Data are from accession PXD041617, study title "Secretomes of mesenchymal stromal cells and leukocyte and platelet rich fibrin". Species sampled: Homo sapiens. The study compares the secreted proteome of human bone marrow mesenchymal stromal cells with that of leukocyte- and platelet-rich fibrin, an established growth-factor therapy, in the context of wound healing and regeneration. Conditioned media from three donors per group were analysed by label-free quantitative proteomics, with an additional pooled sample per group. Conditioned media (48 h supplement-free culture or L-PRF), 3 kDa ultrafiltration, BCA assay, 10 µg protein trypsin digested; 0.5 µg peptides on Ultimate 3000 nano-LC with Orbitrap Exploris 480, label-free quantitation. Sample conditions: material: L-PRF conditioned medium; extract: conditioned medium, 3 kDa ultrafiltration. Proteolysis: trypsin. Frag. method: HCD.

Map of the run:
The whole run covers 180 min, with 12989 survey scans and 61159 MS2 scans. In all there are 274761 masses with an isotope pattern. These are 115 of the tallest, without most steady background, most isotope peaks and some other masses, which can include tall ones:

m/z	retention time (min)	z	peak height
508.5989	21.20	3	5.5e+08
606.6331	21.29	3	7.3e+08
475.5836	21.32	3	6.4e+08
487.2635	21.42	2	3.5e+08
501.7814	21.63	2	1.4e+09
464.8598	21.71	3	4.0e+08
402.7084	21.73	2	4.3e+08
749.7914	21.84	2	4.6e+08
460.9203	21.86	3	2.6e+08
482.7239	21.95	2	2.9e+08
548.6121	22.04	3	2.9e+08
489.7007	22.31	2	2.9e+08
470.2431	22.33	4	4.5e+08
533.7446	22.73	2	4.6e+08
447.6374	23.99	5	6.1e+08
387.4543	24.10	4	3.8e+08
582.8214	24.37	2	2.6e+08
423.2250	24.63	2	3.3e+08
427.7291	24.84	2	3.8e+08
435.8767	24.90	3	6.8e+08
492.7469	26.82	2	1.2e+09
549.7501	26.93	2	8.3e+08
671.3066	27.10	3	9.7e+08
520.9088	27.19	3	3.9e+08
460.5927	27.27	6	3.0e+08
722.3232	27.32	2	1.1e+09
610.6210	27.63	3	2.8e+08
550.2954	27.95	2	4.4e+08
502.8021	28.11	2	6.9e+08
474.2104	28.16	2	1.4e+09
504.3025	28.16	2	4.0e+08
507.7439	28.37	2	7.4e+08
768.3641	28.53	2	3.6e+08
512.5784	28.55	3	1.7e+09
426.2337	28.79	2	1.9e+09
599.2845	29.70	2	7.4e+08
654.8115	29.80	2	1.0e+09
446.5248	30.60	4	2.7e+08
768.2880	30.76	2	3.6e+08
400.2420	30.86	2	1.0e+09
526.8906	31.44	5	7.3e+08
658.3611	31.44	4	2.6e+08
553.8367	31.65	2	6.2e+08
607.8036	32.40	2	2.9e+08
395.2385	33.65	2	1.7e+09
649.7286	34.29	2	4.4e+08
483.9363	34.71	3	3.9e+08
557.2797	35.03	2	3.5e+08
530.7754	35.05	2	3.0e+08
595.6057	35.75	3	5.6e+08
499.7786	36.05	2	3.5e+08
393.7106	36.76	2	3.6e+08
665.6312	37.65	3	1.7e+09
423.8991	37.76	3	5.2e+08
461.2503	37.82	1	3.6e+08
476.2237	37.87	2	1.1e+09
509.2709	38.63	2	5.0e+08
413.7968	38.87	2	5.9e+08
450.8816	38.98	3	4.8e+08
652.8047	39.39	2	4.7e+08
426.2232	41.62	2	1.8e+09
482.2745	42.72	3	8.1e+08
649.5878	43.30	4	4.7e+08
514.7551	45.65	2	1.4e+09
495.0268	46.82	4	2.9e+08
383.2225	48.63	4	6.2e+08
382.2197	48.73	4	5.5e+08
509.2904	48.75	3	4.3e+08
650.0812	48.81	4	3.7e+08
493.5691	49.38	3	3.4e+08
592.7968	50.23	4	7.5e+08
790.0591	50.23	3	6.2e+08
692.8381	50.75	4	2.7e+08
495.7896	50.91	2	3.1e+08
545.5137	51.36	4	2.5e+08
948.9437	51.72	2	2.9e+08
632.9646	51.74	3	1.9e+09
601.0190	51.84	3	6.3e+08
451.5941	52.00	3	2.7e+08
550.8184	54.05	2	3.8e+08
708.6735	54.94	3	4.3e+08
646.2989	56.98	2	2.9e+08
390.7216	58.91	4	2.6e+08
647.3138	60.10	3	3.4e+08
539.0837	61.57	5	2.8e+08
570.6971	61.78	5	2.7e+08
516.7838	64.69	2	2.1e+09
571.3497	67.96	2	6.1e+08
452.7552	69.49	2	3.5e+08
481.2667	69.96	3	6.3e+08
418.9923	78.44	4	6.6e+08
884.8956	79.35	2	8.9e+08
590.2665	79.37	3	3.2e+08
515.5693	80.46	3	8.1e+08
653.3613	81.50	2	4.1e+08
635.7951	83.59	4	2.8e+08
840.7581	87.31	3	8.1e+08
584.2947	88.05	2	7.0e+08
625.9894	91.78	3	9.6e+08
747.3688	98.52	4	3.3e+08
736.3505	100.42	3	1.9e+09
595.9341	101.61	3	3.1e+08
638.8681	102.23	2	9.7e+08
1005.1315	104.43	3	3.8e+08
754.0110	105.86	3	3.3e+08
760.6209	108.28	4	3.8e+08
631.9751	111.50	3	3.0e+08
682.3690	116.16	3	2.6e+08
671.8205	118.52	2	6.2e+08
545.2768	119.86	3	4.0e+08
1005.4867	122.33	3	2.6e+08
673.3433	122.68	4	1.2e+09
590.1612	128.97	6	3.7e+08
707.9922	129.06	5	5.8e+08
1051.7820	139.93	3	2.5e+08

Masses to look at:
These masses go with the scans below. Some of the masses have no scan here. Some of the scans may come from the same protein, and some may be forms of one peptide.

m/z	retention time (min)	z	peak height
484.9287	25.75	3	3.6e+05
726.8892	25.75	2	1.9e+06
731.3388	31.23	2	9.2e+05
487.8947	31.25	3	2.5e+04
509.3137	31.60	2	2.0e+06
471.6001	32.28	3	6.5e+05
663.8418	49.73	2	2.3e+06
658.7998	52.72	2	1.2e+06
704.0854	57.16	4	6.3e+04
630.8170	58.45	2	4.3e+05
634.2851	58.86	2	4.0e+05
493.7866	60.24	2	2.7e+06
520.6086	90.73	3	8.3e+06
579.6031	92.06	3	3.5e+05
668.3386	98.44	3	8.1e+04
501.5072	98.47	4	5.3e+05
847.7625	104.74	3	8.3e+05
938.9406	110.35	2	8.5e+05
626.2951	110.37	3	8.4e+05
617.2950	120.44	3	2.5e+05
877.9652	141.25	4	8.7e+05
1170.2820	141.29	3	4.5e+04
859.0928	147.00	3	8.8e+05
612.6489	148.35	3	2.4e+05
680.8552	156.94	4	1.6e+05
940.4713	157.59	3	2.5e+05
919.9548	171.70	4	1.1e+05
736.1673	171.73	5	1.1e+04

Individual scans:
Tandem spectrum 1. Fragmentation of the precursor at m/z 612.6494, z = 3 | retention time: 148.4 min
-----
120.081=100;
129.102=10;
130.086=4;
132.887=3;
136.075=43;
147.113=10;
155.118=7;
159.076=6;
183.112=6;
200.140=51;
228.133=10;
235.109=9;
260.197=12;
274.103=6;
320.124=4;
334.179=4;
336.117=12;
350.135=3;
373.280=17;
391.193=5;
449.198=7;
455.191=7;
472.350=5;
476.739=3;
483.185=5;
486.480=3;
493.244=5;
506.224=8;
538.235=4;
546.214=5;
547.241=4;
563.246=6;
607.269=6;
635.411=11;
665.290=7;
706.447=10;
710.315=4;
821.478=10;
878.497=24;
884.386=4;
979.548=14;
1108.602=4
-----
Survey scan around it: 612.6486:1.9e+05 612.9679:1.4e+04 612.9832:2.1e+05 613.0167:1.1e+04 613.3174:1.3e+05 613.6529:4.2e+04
Candidates, best first: {"NLYGDFFTGDAYVILK": "90%"}
Protein: Gelsolin (GSN, P06396)
Assigned peaks:
120.08 → imm(F)
129.10 → y1-H2O
130.09 → y1-NH3
136.08 → imm(Y)
147.11 → y1
159.08 → int. TG
200.14 → a2
228.13 → b2
235.11 → int. AY
260.20 → y2
274.10 → int. TGD
320.12 → int. GDF
336.12 → int. YGD
350.14 → int. DAY
373.28 → y3
391.19 → b3
472.35 → y4
483.19 → int. YGDF
546.21 → b5-NH3
563.25 → b5
635.41 → y5
706.45 → y6
710.32 → b6
821.48 → y7
878.50 → y8
979.55 → y9
1108.60 → y10-H2O

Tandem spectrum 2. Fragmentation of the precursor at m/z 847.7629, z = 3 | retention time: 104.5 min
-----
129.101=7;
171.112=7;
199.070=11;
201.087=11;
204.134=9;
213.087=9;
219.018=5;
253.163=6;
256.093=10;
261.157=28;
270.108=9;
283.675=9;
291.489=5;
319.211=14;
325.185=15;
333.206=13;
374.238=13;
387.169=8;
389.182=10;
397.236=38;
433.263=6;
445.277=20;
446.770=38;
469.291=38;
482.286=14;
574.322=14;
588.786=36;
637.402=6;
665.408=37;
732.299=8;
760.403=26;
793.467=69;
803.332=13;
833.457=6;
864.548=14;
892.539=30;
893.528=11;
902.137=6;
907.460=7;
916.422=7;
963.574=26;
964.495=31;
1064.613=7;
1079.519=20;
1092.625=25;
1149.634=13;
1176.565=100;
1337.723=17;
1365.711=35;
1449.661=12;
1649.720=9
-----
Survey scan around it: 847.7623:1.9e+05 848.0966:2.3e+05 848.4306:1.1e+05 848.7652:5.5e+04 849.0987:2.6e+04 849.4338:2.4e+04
Candidates, best first: {"LRAQPVQVAEGSEPDGFWEALGGK": "99%"}
Protein: Gelsolin (GSN, P06396)
Assigned peaks:
129.10 → y1-H2O
171.11 → int. VA
201.09 → int. AE
204.13 → y2
213.09 → int. PD
253.16 → b2-NH3
261.16 → y3
270.11 → int. PDG
283.68 → b5++
325.19 → int. QPV
333.21 → b6++
374.24 → y4
387.17 → int. WEA
397.24 → b7++
445.28 → y5
446.77 → b8++
469.29 → b4
482.29 → b9++
574.32 → y6
588.79 → y11++
665.41 → b6
732.30 → int. PDGFWE
760.40 → y7
793.47 → b7
892.54 → b8
907.46 → y8
963.57 → b9
964.50 → y9
1079.52 → y10
1092.63 → b10
1149.63 → b11
1176.57 → y11
1337.72 → a13
1365.71 → b13
1449.66 → y14
1649.72 → y16

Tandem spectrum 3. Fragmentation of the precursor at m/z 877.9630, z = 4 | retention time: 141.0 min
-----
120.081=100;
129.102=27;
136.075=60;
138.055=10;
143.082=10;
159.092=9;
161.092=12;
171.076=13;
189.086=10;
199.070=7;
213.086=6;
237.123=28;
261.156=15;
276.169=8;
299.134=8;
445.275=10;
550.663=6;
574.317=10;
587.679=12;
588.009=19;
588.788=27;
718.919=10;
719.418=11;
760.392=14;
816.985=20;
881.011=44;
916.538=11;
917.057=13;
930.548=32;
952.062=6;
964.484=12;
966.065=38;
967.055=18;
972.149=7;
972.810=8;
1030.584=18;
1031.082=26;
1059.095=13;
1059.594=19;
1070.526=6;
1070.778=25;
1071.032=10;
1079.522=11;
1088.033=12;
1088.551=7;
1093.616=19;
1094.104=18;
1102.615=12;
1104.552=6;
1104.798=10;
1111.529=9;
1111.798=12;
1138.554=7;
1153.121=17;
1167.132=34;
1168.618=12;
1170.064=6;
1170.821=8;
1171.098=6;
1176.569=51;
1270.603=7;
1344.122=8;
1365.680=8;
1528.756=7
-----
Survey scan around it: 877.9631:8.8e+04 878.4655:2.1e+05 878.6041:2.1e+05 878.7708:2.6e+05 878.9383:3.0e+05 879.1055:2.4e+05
Against scan 2, the neutral mass is about 967.56 Da heavier. Shared peaks include that scan's y3, y5, y6, y7, y9, y10, y11 and y11++. Shifted by that mass, divided by the ion's charge: scan 2's b6++ to 816.99 (b15++ here), b7++ to 881.01 (b16++ here), b8++ to 930.55 (b17++ here), b9++ to 966.07 (b18++ here).
Candidates, best first: {"TGAQELLRVLRAQPVQVAEGSEPDGFWEALGGK": "90%"}
Protein: Gelsolin (GSN, P06396)
Assigned peaks:
120.08 → imm(F)
129.10 → y1-H2O
159.09 → imm(W)
213.09 → int. PD
261.16 → y3
445.28 → y5
574.32 → y6
587.68 → b16+++
588.01 → b16+++ iso1
588.79 → y11++
718.92 → b13++
719.42 → b13++ iso1
760.39 → y7
816.99 → b15++
881.01 → b16++
930.55 → b17++
964.48 → y9
966.07 → b18++
1030.58 → b19++
1031.08 → b19++ iso1
1059.10 → b20++
1059.59 → b20++ iso1
1079.52 → y10
1093.62 → b21-H2O++
1094.10 → b21-NH3++
1102.62 → b21++
1167.13 → b22++
1176.57 → y11

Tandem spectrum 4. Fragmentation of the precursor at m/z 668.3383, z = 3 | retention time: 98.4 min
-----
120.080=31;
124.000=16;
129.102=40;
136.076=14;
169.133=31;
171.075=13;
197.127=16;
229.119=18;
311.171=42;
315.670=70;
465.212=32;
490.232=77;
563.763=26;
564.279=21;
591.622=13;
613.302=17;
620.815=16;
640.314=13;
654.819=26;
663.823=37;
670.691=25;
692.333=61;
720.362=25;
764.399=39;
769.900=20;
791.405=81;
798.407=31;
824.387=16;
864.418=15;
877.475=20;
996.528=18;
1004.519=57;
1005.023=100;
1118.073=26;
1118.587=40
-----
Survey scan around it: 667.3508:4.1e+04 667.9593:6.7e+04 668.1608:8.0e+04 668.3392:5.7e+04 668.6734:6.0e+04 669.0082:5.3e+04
Candidates, best first: {"RRTTDFSDFLSIVGC[Carbamidomethyl]TK": "99%"}
Protein: Cysteine and histidine-rich domain-containing protein 1 (CHORDC1, Q9UHD1)
Assigned peaks:
120.08 → imm(F)
129.10 → y1-H2O
315.67 → b5++
465.21 → y4
490.23 → b8++
563.76 → b9++
564.28 → y5
613.30 → b5-NH3
654.82 → b11-H2O++
663.82 → b11++
720.36 → b12++
764.40 → y7
769.90 → b13++
798.41 → b14++
864.42 → b7
877.48 → y8

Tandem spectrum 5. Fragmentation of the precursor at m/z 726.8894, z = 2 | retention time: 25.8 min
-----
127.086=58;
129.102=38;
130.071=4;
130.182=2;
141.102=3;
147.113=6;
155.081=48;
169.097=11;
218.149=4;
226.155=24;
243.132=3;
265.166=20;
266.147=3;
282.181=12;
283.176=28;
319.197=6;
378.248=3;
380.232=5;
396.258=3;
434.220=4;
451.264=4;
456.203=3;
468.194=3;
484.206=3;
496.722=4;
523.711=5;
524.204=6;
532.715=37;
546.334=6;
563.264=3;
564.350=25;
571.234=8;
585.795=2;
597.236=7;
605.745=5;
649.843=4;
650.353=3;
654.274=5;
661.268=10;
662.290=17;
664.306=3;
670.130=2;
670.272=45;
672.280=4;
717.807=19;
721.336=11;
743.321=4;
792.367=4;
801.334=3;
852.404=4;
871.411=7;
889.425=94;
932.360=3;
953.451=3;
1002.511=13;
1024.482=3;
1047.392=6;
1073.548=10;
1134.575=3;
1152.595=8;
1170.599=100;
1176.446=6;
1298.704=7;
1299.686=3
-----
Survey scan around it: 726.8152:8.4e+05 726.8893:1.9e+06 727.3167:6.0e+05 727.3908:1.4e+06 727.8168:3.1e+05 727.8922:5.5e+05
Candidates, best first: {"GPKPALPAGTEDTAK": "99%"}
Protein: Gelsolin (GSN, P06396)
Assigned peaks:
127.09 → a2
129.10 → y1-H2O
141.10 → int. PA-CO
147.11 → y1
155.08 → b2
169.10 → int. PA
218.15 → y2
226.16 → int. PK
265.17 → b3-H2O
266.15 → b3-NH3
282.18 → int. PAL
283.18 → b3
319.20 → y3
380.23 → b4
434.22 → y4
451.26 → b5
546.33 → b6-H2O
563.26 → y5
564.35 → b6
571.23 → int. PAGTED
585.80 → y12++
649.84 → y13++
664.31 → y6
721.34 → y7
792.37 → y8
871.41 → y9-H2O
889.43 → y9
1002.51 → y10
1073.55 → y11
1134.58 → b12
1152.60 → y12-H2O
1170.60 → y12
1298.70 → y13

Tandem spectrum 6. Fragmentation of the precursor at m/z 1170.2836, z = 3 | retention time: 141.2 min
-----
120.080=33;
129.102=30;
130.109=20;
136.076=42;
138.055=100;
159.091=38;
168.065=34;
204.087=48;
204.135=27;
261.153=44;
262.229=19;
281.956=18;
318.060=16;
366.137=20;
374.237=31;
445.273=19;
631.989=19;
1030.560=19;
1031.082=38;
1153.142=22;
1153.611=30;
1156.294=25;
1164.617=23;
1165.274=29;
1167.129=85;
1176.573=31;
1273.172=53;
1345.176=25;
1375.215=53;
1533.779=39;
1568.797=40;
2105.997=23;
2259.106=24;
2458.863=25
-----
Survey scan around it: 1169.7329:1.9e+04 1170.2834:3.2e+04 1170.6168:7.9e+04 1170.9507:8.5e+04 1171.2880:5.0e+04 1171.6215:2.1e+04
The same neutral mass as scan 3, in a different charge state and at about the same time. Shared peaks include that scan's b22++, y3, y5 and y11.
Candidates, best first: {"TGAQELLRVLRAQPVQVAEGSEPDGFWEALGGK": "60%"}
Protein: Gelsolin (GSN, P06396), if the peptide is right
Assigned peaks:
120.08 → imm(F)
129.10 → y1-H2O
159.09 → imm(W)
204.14 → y2
261.15 → y3
374.24 → y4
445.27 → y5
1164.62 → parent-NH3+++
1167.13 → b22++
1176.57 → y11
1273.17 → b24++
1375.22 → b26++

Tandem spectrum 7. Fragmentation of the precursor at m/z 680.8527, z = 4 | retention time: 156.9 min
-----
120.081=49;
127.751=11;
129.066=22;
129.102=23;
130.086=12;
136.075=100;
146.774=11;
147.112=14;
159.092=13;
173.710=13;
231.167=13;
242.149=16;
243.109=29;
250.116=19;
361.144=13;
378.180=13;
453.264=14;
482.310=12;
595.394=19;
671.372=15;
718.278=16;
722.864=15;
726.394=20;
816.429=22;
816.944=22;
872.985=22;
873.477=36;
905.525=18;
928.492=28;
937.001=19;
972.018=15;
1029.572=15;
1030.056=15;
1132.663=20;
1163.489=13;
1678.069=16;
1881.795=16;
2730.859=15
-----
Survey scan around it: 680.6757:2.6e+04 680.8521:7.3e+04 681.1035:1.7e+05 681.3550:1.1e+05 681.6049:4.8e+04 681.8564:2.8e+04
Candidates, best first: {"AGNYEEALQLYQHAVQYFLHVVK": "90%"}
Protein: Vacuolar protein sorting-associated protein 4B (VPS4B, O75351)
Assigned peaks:
120.08 → imm(F)
129.07 → b2
129.10 → y1-H2O
130.09 → y1-NH3
136.08 → imm(Y)
147.11 → y1
242.15 → int. LQ
243.11 → b3
453.26 → y7++
482.31 → y4
595.39 → y5
718.28 → b7-NH3
726.39 → y12-NH3++
816.43 → y13++
872.99 → y14++
905.53 → y7
928.49 → y15-NH3++
937.00 → y15++
1132.66 → y9

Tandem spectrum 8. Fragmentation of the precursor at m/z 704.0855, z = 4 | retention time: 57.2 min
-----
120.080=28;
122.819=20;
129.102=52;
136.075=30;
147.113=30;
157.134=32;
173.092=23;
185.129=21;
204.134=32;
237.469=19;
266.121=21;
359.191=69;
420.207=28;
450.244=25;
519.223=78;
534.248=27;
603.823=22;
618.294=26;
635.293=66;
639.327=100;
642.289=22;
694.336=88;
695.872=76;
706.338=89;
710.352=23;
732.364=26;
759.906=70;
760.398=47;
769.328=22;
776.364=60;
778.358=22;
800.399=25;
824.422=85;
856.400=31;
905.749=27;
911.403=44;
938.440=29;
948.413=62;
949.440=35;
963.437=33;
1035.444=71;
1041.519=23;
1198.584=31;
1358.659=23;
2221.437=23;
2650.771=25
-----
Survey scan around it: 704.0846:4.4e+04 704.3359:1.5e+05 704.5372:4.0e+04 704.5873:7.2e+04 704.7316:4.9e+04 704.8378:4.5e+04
Candidates, best first: {"ALHQTESPSRGLIQEMSGDASVC[Carbamidomethyl]PDK": "99%"}
Protein: Semaphorin-4D (SEMA4D, Q92854)
Assigned peaks:
129.10 → y1-H2O
147.11 → y1
157.13 → a2
185.13 → b2
359.19 → y3
450.24 → b4
519.22 → y4
618.29 → y5
639.33 → b12++
695.87 → b13++
759.91 → b14++
776.36 → y7
824.42 → b15++
948.41 → y9
1035.44 → y10

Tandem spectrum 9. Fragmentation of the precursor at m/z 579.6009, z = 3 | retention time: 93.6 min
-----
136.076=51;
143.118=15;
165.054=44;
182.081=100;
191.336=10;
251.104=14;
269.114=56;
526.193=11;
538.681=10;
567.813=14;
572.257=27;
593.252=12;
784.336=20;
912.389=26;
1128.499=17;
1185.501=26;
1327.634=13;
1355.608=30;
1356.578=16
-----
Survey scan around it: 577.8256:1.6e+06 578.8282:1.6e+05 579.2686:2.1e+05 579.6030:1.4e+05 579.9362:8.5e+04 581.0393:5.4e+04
Candidates, best first: {"NWRDPDQTDGLGLSY": "99%"}
Protein: Gelsolin (GSN, P06396)
Assigned peaks:
136.08 → imm(Y)
182.08 → y1
251.10 → y2-H2O
269.11 → y2
572.26 → b4
593.25 → b10++
784.34 → b6
912.39 → b7
1185.50 → b10
1355.61 → b12

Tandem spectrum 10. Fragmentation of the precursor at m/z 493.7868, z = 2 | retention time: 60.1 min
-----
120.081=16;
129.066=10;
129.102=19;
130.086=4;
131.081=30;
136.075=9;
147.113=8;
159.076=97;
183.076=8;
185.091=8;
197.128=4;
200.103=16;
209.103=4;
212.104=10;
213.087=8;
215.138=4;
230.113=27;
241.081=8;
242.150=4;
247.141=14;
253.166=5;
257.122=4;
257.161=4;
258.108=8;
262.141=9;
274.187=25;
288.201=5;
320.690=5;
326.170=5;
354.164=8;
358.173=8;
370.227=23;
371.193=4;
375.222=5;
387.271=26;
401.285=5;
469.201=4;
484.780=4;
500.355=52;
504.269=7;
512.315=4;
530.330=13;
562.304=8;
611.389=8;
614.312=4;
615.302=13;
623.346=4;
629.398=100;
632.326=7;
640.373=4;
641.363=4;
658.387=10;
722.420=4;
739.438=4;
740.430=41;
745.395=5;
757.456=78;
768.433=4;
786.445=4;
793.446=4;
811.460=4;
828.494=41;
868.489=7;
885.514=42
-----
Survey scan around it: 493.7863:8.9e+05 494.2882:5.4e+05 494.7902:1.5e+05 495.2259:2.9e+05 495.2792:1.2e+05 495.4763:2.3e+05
Candidates, best first: {"TGAQELLRV": "99%"}
Protein: Gelsolin (GSN, P06396)
Assigned peaks:
129.07 → int. GA
131.08 → a2
159.08 → b2
200.10 → int. AQ
212.10 → b3-H2O
230.11 → b3
257.12 → int. GAQ
257.16 → y2-NH3
258.11 → int. QE
274.19 → y2
358.17 → b4
370.23 → y6-H2O++
371.19 → int. QEL
387.27 → y3
469.20 → b5-H2O
484.78 → parent-H2O++
500.36 → y4
512.32 → int. ELLR
611.39 → y5-H2O
629.40 → y5
739.44 → y6-H2O
740.43 → y6-NH3
757.46 → y6
811.46 → y7-NH3
828.49 → y7
868.49 → y8-NH3
885.51 → y8

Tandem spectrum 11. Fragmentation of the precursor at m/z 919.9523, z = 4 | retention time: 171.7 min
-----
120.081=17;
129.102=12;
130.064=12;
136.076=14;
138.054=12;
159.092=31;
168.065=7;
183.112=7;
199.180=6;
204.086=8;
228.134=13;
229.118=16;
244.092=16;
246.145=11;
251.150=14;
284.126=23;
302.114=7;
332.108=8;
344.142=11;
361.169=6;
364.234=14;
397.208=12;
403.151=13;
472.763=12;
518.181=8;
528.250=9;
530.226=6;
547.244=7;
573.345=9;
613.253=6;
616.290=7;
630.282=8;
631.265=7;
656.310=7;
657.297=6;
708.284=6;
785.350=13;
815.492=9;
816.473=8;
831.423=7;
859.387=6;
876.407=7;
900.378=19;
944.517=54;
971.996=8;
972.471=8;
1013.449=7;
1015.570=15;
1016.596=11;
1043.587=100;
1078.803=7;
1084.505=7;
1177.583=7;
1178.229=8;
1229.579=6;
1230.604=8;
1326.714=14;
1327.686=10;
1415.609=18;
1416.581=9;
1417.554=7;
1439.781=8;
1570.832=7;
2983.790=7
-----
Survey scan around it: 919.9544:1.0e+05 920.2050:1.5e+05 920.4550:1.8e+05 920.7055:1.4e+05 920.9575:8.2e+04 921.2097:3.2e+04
Candidates, best first: {"IGRFVIEEVPGELMQEDLATDDVMLLDTWDQV": "90%"}
Protein: Gelsolin (GSN, P06396)
Assigned peaks:
120.08 → imm(F)
159.09 → imm(W)
228.13 → y2-H2O
229.12 → y2-NH3
244.09 → int. DQ
246.15 → y2
284.13 → int. PGE
302.11 → int. WD
332.11 → int. TDD
344.14 → y3-NH3
361.17 → y3
397.21 → int. PGEL
472.76 → b8++
528.25 → int. PGELM
530.23 → y4-NH3
547.24 → y4
573.35 → b5
630.28 → y5-H2O
631.27 → y5-NH3
656.31 → int. PGELMQ
815.49 → b7
859.39 → y7-NH3
876.41 → y7
944.52 → b8
972.00 → b17++
972.47 → y8-NH3
1043.59 → b9
1229.58 → b22++
1326.71 → b12
1439.78 → b13
1570.83 → b14

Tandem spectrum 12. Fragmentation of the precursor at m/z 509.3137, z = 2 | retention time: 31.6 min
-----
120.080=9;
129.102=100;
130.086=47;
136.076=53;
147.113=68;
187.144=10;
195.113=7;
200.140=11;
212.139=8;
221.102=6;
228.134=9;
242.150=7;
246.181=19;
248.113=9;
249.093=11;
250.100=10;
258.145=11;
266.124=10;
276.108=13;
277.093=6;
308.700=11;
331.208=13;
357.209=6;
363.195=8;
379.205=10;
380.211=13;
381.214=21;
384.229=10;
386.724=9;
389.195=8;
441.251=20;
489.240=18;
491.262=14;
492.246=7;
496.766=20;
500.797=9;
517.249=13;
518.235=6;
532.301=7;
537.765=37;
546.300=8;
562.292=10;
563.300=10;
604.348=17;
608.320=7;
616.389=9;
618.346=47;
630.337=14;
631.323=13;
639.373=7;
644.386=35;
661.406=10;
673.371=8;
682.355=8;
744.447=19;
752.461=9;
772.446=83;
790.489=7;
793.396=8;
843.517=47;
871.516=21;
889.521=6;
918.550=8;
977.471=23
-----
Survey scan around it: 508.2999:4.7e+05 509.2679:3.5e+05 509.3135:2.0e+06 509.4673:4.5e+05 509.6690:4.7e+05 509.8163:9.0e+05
Candidates, best first: {"VQRLFQVK": "99%"}
Protein: Gelsolin (GSN, P06396)
Assigned peaks:
120.08 → imm(F)
129.10 → y1-H2O
130.09 → y1-NH3
147.11 → y1
200.14 → a2
228.13 → b2
246.18 → y2
357.21 → y3-NH3
386.72 → b6++
500.80 → parent-NH3++
616.39 → a5
644.39 → b5
744.45 → a6
772.45 → b6
790.49 → y6
843.52 → a7
871.52 → b7
918.55 → y7

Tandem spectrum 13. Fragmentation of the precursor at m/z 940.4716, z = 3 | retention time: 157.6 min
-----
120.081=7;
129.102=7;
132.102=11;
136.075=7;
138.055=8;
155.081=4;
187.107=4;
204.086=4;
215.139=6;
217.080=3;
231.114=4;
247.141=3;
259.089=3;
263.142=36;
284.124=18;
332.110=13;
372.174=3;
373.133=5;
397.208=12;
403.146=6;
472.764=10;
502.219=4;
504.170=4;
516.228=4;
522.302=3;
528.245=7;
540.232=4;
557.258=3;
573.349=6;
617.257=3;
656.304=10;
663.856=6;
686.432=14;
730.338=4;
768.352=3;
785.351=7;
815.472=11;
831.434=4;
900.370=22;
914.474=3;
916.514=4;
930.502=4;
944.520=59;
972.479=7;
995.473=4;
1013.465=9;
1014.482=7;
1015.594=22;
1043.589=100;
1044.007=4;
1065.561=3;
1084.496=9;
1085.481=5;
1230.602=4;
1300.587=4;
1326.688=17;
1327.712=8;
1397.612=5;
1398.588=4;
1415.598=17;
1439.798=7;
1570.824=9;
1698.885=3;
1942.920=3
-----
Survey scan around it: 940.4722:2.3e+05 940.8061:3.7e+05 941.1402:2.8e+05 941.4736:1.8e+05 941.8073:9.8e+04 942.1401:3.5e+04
Against scan 11, this peptide measures about 857.39 Da lighter. Shared peaks include scan 11's b5, b8, b8++, b9, b12, b13 and b14.
Candidates, best first: {"IGRFVIEEVPGELMQEDLATDDVML": "99%"}
Protein: Gelsolin (GSN, P06396)
Assigned peaks:
120.08 → imm(F)
132.10 → y1
155.08 → int. PG
217.08 → int. TD
231.11 → int. VM
247.14 → int. FV
263.14 → y2
284.12 → int. PGE
332.11 → int. TDD
372.17 → int. IEE
373.13 → int. QED
397.21 → int. PGEL
403.15 → int. ATDD
472.76 → b8++
522.30 → b9++
528.25 → int. PGELM
573.35 → b5
656.30 → int. PGELMQ
663.86 → b12++
686.43 → b6
815.47 → b7
914.47 → b16++
944.52 → b8
1015.59 → a9
1043.59 → b9
1326.69 → b12
1439.80 → b13
1570.82 → b14
1698.89 → b15

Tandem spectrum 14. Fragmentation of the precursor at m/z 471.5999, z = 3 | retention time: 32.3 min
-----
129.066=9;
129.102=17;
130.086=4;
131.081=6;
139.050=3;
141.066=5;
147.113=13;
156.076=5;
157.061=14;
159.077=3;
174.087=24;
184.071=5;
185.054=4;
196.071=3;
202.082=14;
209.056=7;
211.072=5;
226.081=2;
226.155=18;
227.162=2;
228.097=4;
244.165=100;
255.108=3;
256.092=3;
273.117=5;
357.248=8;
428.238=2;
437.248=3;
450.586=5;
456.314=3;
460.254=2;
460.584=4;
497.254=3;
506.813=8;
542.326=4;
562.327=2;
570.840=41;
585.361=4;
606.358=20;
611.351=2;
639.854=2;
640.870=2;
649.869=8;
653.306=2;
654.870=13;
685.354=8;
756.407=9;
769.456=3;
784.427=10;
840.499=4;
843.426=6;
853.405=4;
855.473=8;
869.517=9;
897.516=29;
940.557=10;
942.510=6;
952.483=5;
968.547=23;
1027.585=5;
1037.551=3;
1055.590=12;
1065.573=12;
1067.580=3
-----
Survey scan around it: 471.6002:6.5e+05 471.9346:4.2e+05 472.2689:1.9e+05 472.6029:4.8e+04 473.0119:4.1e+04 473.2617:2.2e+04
Candidates, best first: {"NSAGATRAVEVLPK": "99%"}
Protein: Gelsolin (GSN, P06396)
Assigned peaks:
129.07 → int. AG
129.10 → y1-H2O
130.09 → y1-NH3
131.08 → int. SA-CO
141.07 → int. SA-H2O
147.11 → y1
159.08 → int. SA
174.09 → a2
184.07 → b2-H2O
185.05 → b2-NH3
202.08 → b2
226.16 → y2-H2O
244.17 → y2
255.11 → b3-H2O
256.09 → b3-NH3
273.12 → b3
357.25 → y3
456.31 → y4
506.81 → y9++
542.33 → y10++
562.33 → y11-NH3++
570.84 → y11++
585.36 → y5
606.36 → y12++
640.87 → y13-H2O++
649.87 → y13++

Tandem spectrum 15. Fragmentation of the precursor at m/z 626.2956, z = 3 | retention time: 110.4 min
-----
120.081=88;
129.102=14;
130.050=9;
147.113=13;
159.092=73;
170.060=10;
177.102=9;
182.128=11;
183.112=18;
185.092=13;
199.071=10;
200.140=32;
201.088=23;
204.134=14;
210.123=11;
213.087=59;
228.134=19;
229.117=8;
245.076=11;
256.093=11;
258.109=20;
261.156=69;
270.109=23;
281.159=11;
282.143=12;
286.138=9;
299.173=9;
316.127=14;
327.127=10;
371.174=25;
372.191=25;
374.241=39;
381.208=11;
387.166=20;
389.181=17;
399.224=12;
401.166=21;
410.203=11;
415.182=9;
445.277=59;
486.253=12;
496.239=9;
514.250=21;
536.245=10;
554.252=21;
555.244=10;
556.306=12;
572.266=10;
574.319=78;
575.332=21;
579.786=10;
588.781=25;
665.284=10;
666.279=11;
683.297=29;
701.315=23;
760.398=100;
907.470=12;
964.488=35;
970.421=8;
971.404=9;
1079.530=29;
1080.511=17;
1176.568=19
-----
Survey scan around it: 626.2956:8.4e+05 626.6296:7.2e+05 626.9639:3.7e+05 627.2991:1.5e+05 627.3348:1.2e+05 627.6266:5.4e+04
Relative to scan 2, this peptide measures about 664.40 Da lighter. Shared peaks include scan 2's y5, y6, y7, y8, y9, y10, y11 and y11++. Shifted by that mass: scan 2's b8 to 228.13 (b2 here), b9 to 299.17 (b3 here), b13 to 701.32 (b7 here).
Candidates, best first: {"QVAEGSEPDGFWEALGGK": "99%"}
Protein: Gelsolin (GSN, P06396)
Assigned peaks:
120.08 → imm(F)
129.10 → y1-H2O
147.11 → y1
159.09 → imm(W)
185.09 → int. PD-CO
200.14 → a2
201.09 → int. AE
204.13 → y2
210.12 → b2-H2O
213.09 → int. PD
228.13 → b2
258.11 → int. AEG
261.16 → y3
270.11 → int. PDG
281.16 → b3-H2O
282.14 → b3-NH3
299.17 → b3
316.13 → int. WE
372.19 → y7-NH3++
374.24 → y4
387.17 → int. WEA
410.20 → b4-H2O
445.28 → y5
554.25 → b6-H2O
555.24 → b6-NH3
556.31 → y6-H2O
572.27 → b6
574.32 → y6
579.79 → y11-H2O++
588.78 → y11++
683.30 → b7-H2O
701.32 → b7
760.40 → y7
907.47 → y8
964.49 → y9
970.42 → b10
1079.53 → y10
1176.57 → y11

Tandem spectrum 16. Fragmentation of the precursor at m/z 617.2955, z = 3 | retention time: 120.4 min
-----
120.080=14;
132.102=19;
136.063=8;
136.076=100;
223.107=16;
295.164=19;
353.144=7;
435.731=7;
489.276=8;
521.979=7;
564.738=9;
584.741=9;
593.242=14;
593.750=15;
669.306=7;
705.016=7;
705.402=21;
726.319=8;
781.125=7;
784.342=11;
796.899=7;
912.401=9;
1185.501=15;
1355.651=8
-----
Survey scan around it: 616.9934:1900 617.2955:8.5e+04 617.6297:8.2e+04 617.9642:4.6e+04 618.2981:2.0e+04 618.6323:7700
Relative to scan 9, the neutral mass is about 113.08 Da heavier. Recurring here: scan 9's b6, b7, b10 and b10++. Shifted by that mass: scan 9's y1 to 295.16 (y2 here).
Candidates, best first: {"NWRDPDQTDGLGLSYL": "90%"}
Protein: Gelsolin (GSN, P06396)
Assigned peaks:
132.10 → y1
136.08 → imm(Y)
295.16 → y2
564.74 → b9++
584.74 → b10-NH3++
593.24 → b10++
669.31 → b5
726.32 → b13-NH3++
784.34 → b6
912.40 → b7
1185.50 → b10

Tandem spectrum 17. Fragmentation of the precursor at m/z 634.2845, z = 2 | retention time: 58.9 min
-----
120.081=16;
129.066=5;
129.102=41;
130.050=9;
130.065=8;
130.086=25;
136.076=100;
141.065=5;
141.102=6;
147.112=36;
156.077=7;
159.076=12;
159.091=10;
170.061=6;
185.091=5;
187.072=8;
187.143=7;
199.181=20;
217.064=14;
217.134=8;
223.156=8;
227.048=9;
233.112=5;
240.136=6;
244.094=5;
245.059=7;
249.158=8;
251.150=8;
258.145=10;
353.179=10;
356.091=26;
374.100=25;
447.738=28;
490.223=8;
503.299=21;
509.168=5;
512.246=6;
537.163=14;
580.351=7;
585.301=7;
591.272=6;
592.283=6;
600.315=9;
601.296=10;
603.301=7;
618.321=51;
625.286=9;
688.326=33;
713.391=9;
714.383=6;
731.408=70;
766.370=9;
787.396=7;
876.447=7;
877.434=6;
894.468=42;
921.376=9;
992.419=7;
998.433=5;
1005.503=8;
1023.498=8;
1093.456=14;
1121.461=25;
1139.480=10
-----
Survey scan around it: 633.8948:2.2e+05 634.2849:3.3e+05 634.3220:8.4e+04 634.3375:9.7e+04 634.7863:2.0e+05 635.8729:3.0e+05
Candidates, best first: {"C[Pyro-carbamidomethyl]TEYLDRAEK": "75%"}
Protein: Vacuolar protein sorting-associated protein 4B (VPS4B, O75351), if the peptide is right
Assigned peaks:
129.10 → y1-H2O
130.09 → y1-NH3
136.08 → imm(Y)
147.11 → y1
217.06 → a2
227.05 → b2-H2O
245.06 → b2
258.15 → y2-H2O
356.09 → b3-H2O
374.10 → b3
447.74 → y7++
503.30 → y4
509.17 → a4
537.16 → b4
600.32 → y5-H2O
601.30 → y5-NH3
618.32 → y5
625.29 → parent-H2O++
713.39 → y6-H2O
714.38 → y6-NH3
731.41 → y6
876.45 → y7-H2O
877.43 → y7-NH3
894.47 → y7
921.38 → b7
992.42 → b8
1005.50 → y8-H2O
1023.50 → y8
1093.46 → a9
1121.46 → b9

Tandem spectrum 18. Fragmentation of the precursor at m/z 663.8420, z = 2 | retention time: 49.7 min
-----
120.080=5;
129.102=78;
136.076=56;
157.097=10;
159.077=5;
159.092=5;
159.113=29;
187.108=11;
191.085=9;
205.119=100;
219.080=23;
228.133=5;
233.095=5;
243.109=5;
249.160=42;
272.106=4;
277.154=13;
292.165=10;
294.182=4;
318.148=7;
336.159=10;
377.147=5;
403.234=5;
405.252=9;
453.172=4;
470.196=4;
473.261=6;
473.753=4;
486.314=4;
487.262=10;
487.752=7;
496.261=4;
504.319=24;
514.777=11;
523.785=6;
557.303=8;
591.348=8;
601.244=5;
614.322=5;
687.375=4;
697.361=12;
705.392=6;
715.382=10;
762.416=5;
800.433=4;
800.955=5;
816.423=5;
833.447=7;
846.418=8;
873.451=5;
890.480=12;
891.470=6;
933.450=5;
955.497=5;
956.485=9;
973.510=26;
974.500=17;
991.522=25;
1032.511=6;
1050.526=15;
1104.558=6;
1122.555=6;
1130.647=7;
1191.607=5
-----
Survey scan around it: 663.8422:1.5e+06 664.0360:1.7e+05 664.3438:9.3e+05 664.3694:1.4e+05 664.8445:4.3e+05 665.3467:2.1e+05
Candidates, best first: {"LYKVSNGAGTMSV": "99%"}
Protein: Gelsolin (GSN, P06396)
Assigned peaks:
136.08 → imm(Y)
159.08 → int. GT
187.11 → y2-H2O
191.09 → int. MS-CO
205.12 → y2
219.08 → int. MS
233.10 → int. TM
243.11 → int. NGA
249.16 → a2
277.15 → b2
292.17 → int. YK
318.15 → y3-H2O
336.16 → y3
377.15 → int. GTMS
405.25 → b3
486.31 → b4-H2O
487.26 → b10-H2O++
487.75 → b10-NH3++
496.26 → b10++
504.32 → b4
591.35 → b5
687.38 → b6-H2O
705.39 → b6
762.42 → b7
816.42 → b8-NH3
833.45 → b8
873.45 → b9-NH3
890.48 → b9
973.51 → b10-H2O
974.50 → b10-NH3
991.52 → b10
1032.51 → y11-H2O
1050.53 → y11
1104.56 → b11-H2O
1122.56 → b11

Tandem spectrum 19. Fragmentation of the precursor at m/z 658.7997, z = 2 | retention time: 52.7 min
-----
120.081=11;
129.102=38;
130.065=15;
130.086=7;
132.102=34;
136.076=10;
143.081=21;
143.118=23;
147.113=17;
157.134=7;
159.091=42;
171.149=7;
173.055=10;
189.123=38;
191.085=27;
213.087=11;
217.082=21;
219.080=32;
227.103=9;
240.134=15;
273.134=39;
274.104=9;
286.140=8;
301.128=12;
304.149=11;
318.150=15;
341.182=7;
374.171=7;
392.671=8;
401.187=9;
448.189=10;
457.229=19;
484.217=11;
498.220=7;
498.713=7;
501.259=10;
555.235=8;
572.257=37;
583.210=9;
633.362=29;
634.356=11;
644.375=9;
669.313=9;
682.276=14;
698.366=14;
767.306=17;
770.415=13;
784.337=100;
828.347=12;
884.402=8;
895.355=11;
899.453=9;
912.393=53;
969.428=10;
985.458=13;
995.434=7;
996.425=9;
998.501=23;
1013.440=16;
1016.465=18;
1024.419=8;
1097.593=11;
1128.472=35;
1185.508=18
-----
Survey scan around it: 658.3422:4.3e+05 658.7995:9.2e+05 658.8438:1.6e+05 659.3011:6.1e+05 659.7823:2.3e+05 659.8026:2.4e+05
Against scan 9, the neutral mass is about 420.20 Da lighter. Shared peaks include scan 9's b4, b6 and b7.
Candidates, best first: {"NWRDPDQTDGL": "99%"}
Protein: Gelsolin (GSN, P06396)
Assigned peaks:
132.10 → y1
159.09 → imm(W)
173.06 → int. DG
189.12 → y2
213.09 → int. DP
217.08 → int. TD
273.13 → a2
274.10 → int. TDG
286.14 → y3-H2O
301.13 → b2
304.15 → y3
392.67 → b6++
448.19 → b7-NH3++
457.23 → b3
484.22 → int. RDPD
498.22 → b8-H2O++
498.71 → b8-NH3++
555.24 → b4-NH3
572.26 → b4
669.31 → b5
767.31 → b6-NH3
784.34 → b6
884.40 → a7
912.39 → b7
995.43 → b8-H2O
996.43 → b8-NH3
1013.44 → b8
1016.47 → y9
1128.47 → b9

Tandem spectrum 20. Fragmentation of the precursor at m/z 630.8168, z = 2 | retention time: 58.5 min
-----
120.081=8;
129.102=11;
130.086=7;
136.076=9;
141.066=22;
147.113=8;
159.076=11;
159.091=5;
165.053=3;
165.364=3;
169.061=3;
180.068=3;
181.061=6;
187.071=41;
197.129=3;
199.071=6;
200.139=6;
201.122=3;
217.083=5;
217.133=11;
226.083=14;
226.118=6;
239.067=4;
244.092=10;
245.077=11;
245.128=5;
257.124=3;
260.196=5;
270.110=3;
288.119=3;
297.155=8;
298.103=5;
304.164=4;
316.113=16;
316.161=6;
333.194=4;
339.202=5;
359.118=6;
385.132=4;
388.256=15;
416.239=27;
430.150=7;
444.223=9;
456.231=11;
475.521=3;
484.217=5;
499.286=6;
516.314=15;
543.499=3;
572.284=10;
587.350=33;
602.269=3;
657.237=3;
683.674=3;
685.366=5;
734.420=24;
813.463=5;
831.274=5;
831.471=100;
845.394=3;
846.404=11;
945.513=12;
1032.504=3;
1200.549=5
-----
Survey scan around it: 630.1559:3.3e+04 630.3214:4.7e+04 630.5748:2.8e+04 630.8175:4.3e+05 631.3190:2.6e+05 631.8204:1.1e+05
Candidates, best first: {"ADENPFAQGALK": "99%"}
Protein: Gelsolin (GSN, P06396)
Assigned peaks:
120.08 → imm(F)
129.10 → y1-H2O
130.09 → y1-NH3
147.11 → y1
159.08 → a2
169.06 → b2-H2O
187.07 → b2
217.08 → int. DE-CO
217.13 → int. PF-CO
226.08 → int. EN-H2O
244.09 → int. EN
245.08 → int. DE
245.13 → int. PF
257.12 → int. AQG
260.20 → y2
288.12 → a3
298.10 → b3-H2O
316.11 → b3
359.12 → int. DEN
388.26 → y4
416.24 → y8++
444.22 → int. PFAQ
499.29 → y5-NH3
516.31 → y5
572.28 → int. PFAQGA
587.35 → y6
734.42 → y7
831.47 → y8
945.51 → y9

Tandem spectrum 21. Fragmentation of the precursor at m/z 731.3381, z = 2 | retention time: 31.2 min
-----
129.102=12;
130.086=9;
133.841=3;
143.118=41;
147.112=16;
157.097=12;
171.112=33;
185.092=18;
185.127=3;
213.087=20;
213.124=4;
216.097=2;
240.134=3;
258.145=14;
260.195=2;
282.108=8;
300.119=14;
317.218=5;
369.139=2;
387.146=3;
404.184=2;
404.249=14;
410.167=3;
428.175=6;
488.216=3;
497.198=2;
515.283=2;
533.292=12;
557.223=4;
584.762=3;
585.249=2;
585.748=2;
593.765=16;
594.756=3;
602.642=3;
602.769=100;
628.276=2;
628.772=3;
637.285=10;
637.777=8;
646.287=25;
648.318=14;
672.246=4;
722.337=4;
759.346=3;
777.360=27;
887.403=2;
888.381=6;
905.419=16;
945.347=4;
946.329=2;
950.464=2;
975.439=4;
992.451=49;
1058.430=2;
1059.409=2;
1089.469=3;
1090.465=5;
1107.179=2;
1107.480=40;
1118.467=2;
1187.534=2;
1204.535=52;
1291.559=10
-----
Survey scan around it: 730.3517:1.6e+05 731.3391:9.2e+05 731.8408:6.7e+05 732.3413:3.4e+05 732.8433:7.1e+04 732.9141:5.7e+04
Candidates, best first: {"GLSPDSQEDESGIK": "99%"}
Protein: Acyl-protein thioesterase 1 (LYPLA1, O75608)
Assigned peaks:
129.10 → y1-H2O
130.09 → y1-NH3
143.12 → a2
147.11 → y1
157.10 → int. SP-CO
171.11 → b2
185.09 → int. SP
213.09 → int. PD
216.10 → int. SQ
240.13 → b3-H2O
258.15 → b3
260.20 → y2
282.11 → int. SPD-H2O
300.12 → int. SPD
317.22 → y3
404.25 → y4
428.18 → int. PDSQ
488.22 → y9-NH3++
515.28 → y5-H2O
533.29 → y5
593.77 → y11-H2O++
602.77 → y11++
637.29 → y12-H2O++
637.78 → y12-NH3++
646.29 → y12++
648.32 → y6
672.25 → int. PDSQED
722.34 → parent-H2O++
759.35 → y7-H2O
777.36 → y7
887.40 → y8-H2O
905.42 → y8
992.45 → y9
1058.43 → b10
1089.47 → y10-H2O
1107.48 → y10
1204.54 → y11
1291.56 → y12

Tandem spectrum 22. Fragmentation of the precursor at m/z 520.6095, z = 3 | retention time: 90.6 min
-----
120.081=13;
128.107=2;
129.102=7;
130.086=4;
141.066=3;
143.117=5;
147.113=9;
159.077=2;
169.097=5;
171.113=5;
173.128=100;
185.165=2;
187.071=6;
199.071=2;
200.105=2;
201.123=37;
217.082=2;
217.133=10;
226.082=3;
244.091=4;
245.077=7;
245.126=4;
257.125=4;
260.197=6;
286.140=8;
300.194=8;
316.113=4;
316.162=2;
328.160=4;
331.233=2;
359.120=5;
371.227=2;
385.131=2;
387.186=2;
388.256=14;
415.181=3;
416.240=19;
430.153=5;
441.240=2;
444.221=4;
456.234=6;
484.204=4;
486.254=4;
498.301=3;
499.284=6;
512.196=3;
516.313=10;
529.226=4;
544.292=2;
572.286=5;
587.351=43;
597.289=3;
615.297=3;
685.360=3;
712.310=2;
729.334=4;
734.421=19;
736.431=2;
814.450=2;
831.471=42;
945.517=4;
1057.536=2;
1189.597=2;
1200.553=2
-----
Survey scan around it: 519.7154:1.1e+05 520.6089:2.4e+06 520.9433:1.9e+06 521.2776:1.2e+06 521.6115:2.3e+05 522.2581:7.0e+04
Against scan 20, the neutral mass is about 299.19 Da heavier. Recurring here: scan 20's y2, y4, y5, y6, y7, y8, y8++ and y9. Shifted by that mass: that scan's b2 to 486.25 (b5 here), b3 to 615.30 (b6 here).
Candidates, best first: {"SLVADENPFAQGALK": "99%"}
Protein: Gelsolin (GSN, P06396)
Assigned peaks:
120.08 → imm(F)
129.10 → y1-H2O
130.09 → y1-NH3
143.12 → int. VA-CO
147.11 → y1
159.08 → int. AD-CO
171.11 → int. VA
173.13 → a2
187.07 → int. AD
200.11 → int. AQ
201.12 → b2
217.08 → int. DE-CO
217.13 → int. PF-CO
226.08 → int. EN-H2O
244.09 → int. EN
245.08 → int. DE
245.13 → int. PF
257.13 → int. AQG
260.20 → y2
286.14 → int. VAD
300.19 → b3
316.11 → int. ADE
328.16 → int. AQGA
331.23 → y3
359.12 → int. DEN
371.23 → b4
388.26 → y4
415.18 → int. VADE
416.24 → y8++
430.15 → int. ADEN
444.22 → int. PFAQ
486.25 → b5
499.28 → y5-NH3
516.31 → y5
572.29 → int. PFAQGA
587.35 → y6
597.29 → b6-H2O
615.30 → b6
712.31 → b7-NH3
729.33 → b7
734.42 → y7
814.45 → y8-NH3
831.47 → y8
945.52 → y9
1057.54 → y10-NH3
1189.60 → y11

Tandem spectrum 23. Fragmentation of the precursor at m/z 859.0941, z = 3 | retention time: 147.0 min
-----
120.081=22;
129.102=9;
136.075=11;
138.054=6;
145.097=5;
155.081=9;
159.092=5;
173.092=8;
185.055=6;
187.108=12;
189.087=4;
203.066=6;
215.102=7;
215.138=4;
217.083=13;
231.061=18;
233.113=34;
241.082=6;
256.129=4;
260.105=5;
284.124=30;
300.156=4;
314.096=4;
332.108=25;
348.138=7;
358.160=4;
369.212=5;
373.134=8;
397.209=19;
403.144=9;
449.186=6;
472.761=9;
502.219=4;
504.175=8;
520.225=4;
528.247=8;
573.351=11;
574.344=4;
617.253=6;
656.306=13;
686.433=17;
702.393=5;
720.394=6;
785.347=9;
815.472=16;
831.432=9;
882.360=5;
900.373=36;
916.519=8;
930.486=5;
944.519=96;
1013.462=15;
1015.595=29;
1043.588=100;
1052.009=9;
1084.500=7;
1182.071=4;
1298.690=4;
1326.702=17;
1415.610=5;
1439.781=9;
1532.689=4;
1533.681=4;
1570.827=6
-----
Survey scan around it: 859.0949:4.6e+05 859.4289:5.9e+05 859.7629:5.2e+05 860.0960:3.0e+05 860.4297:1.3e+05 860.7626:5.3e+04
Relative to scan 13, this peptide measures about 244.13 Da lighter. The peaks in common include scan 13's b6, b7, b8, b8++, b9, b12, b13 and b14.
Candidates, best first: {"IGRFVIEEVPGELMQEDLATDDV": "99%"}
Protein: Gelsolin (GSN, P06396)
Assigned peaks:
120.08 → imm(F)
145.10 → int. AT-CO
155.08 → int. PG
173.09 → int. AT
189.09 → int. TD-CO
203.07 → int. DD-CO
215.10 → y2-H2O
217.08 → int. TD
231.06 → int. DD
233.11 → y2
260.11 → int. MQ
284.12 → int. PGE
300.16 → int. GEL
314.10 → int. TDD-H2O
332.11 → int. TDD
348.14 → y3
358.16 → int. EEV
373.13 → int. QED
397.21 → int. PGEL
403.14 → int. ATDD
449.19 → y4
472.76 → b8++
502.22 → y5-H2O
504.18 → int. MQED
520.23 → y5
528.25 → int. PGELM
573.35 → b5
656.31 → int. PGELMQ
686.43 → b6
720.39 → b13++
815.47 → b7
916.52 → a8
944.52 → b8
1015.60 → a9
1043.59 → b9
1326.70 → b12
1439.78 → b13
1532.69 → y14
1533.68 → y14 iso1
1570.83 → b14

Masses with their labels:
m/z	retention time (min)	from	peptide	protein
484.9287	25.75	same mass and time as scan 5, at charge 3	GPKPALPAGTEDTAK	GSN
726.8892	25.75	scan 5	GPKPALPAGTEDTAK	GSN
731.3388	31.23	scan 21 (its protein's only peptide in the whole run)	GLSPDSQEDESGIK	LYPLA1 (rests on one peptide)
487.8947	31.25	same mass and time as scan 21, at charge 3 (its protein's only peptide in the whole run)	GLSPDSQEDESGIK	LYPLA1 (rests on one peptide)
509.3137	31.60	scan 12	VQRLFQVK	GSN
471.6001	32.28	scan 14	NSAGATRAVEVLPK	GSN
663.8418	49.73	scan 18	LYKVSNGAGTMSV	GSN
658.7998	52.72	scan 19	NWRDPDQTDGL	GSN
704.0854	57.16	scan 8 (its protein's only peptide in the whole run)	ALHQTESPSRGLIQEMSGDASVC[Carbamidomethyl]PDK	SEMA4D (rests on one peptide)
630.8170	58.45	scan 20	ADENPFAQGALK	GSN
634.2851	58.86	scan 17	C[Pyro-carbamidomethyl]TEYLDRAEK (uncertain)	VPS4B, if the peptide is right
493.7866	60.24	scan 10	TGAQELLRV	GSN
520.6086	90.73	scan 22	SLVADENPFAQGALK	GSN
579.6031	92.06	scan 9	NWRDPDQTDGLGLSY	GSN
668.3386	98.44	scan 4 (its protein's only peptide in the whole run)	RRTTDFSDFLSIVGC[Carbamidomethyl]TK	CHORDC1 (rests on one peptide)
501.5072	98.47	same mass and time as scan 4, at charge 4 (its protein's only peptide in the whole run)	RRTTDFSDFLSIVGC[Carbamidomethyl]TK	CHORDC1 (rests on one peptide)
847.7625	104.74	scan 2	LRAQPVQVAEGSEPDGFWEALGGK	GSN
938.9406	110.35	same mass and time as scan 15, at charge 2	QVAEGSEPDGFWEALGGK	GSN
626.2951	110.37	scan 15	QVAEGSEPDGFWEALGGK	GSN
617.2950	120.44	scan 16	NWRDPDQTDGLGLSYL	GSN
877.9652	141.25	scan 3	TGAQELLRVLRAQPVQVAEGSEPDGFWEALGGK	GSN
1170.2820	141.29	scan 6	TGAQELLRVLRAQPVQVAEGSEPDGFWEALGGK (uncertain)	GSN, if the peptide is right
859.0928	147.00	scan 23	IGRFVIEEVPGELMQEDLATDDV	GSN
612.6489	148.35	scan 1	NLYGDFFTGDAYVILK	GSN
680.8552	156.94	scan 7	AGNYEEALQLYQHAVQYFLHVVK	VPS4B
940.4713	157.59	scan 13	IGRFVIEEVPGELMQEDLATDDVML	GSN
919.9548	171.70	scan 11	IGRFVIEEVPGELMQEDLATDDVMLLDTWDQV	GSN
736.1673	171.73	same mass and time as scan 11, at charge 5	IGRFVIEEVPGELMQEDLATDDVMLLDTWDQV	GSN

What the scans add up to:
- Scans 1, 2, 3, 5, 9, 10, 11, 12, 13, 14, 15, 16, 18, 19, 20, 22 and 23: 17 peptides of Gelsolin (GSN, P06396). These scans cover residues 84-99, 186-193, 275-289, 300-327, 395-410, 571-584, 616-648 and 676-707 of its 782 residues. Scan 6 may belong here too.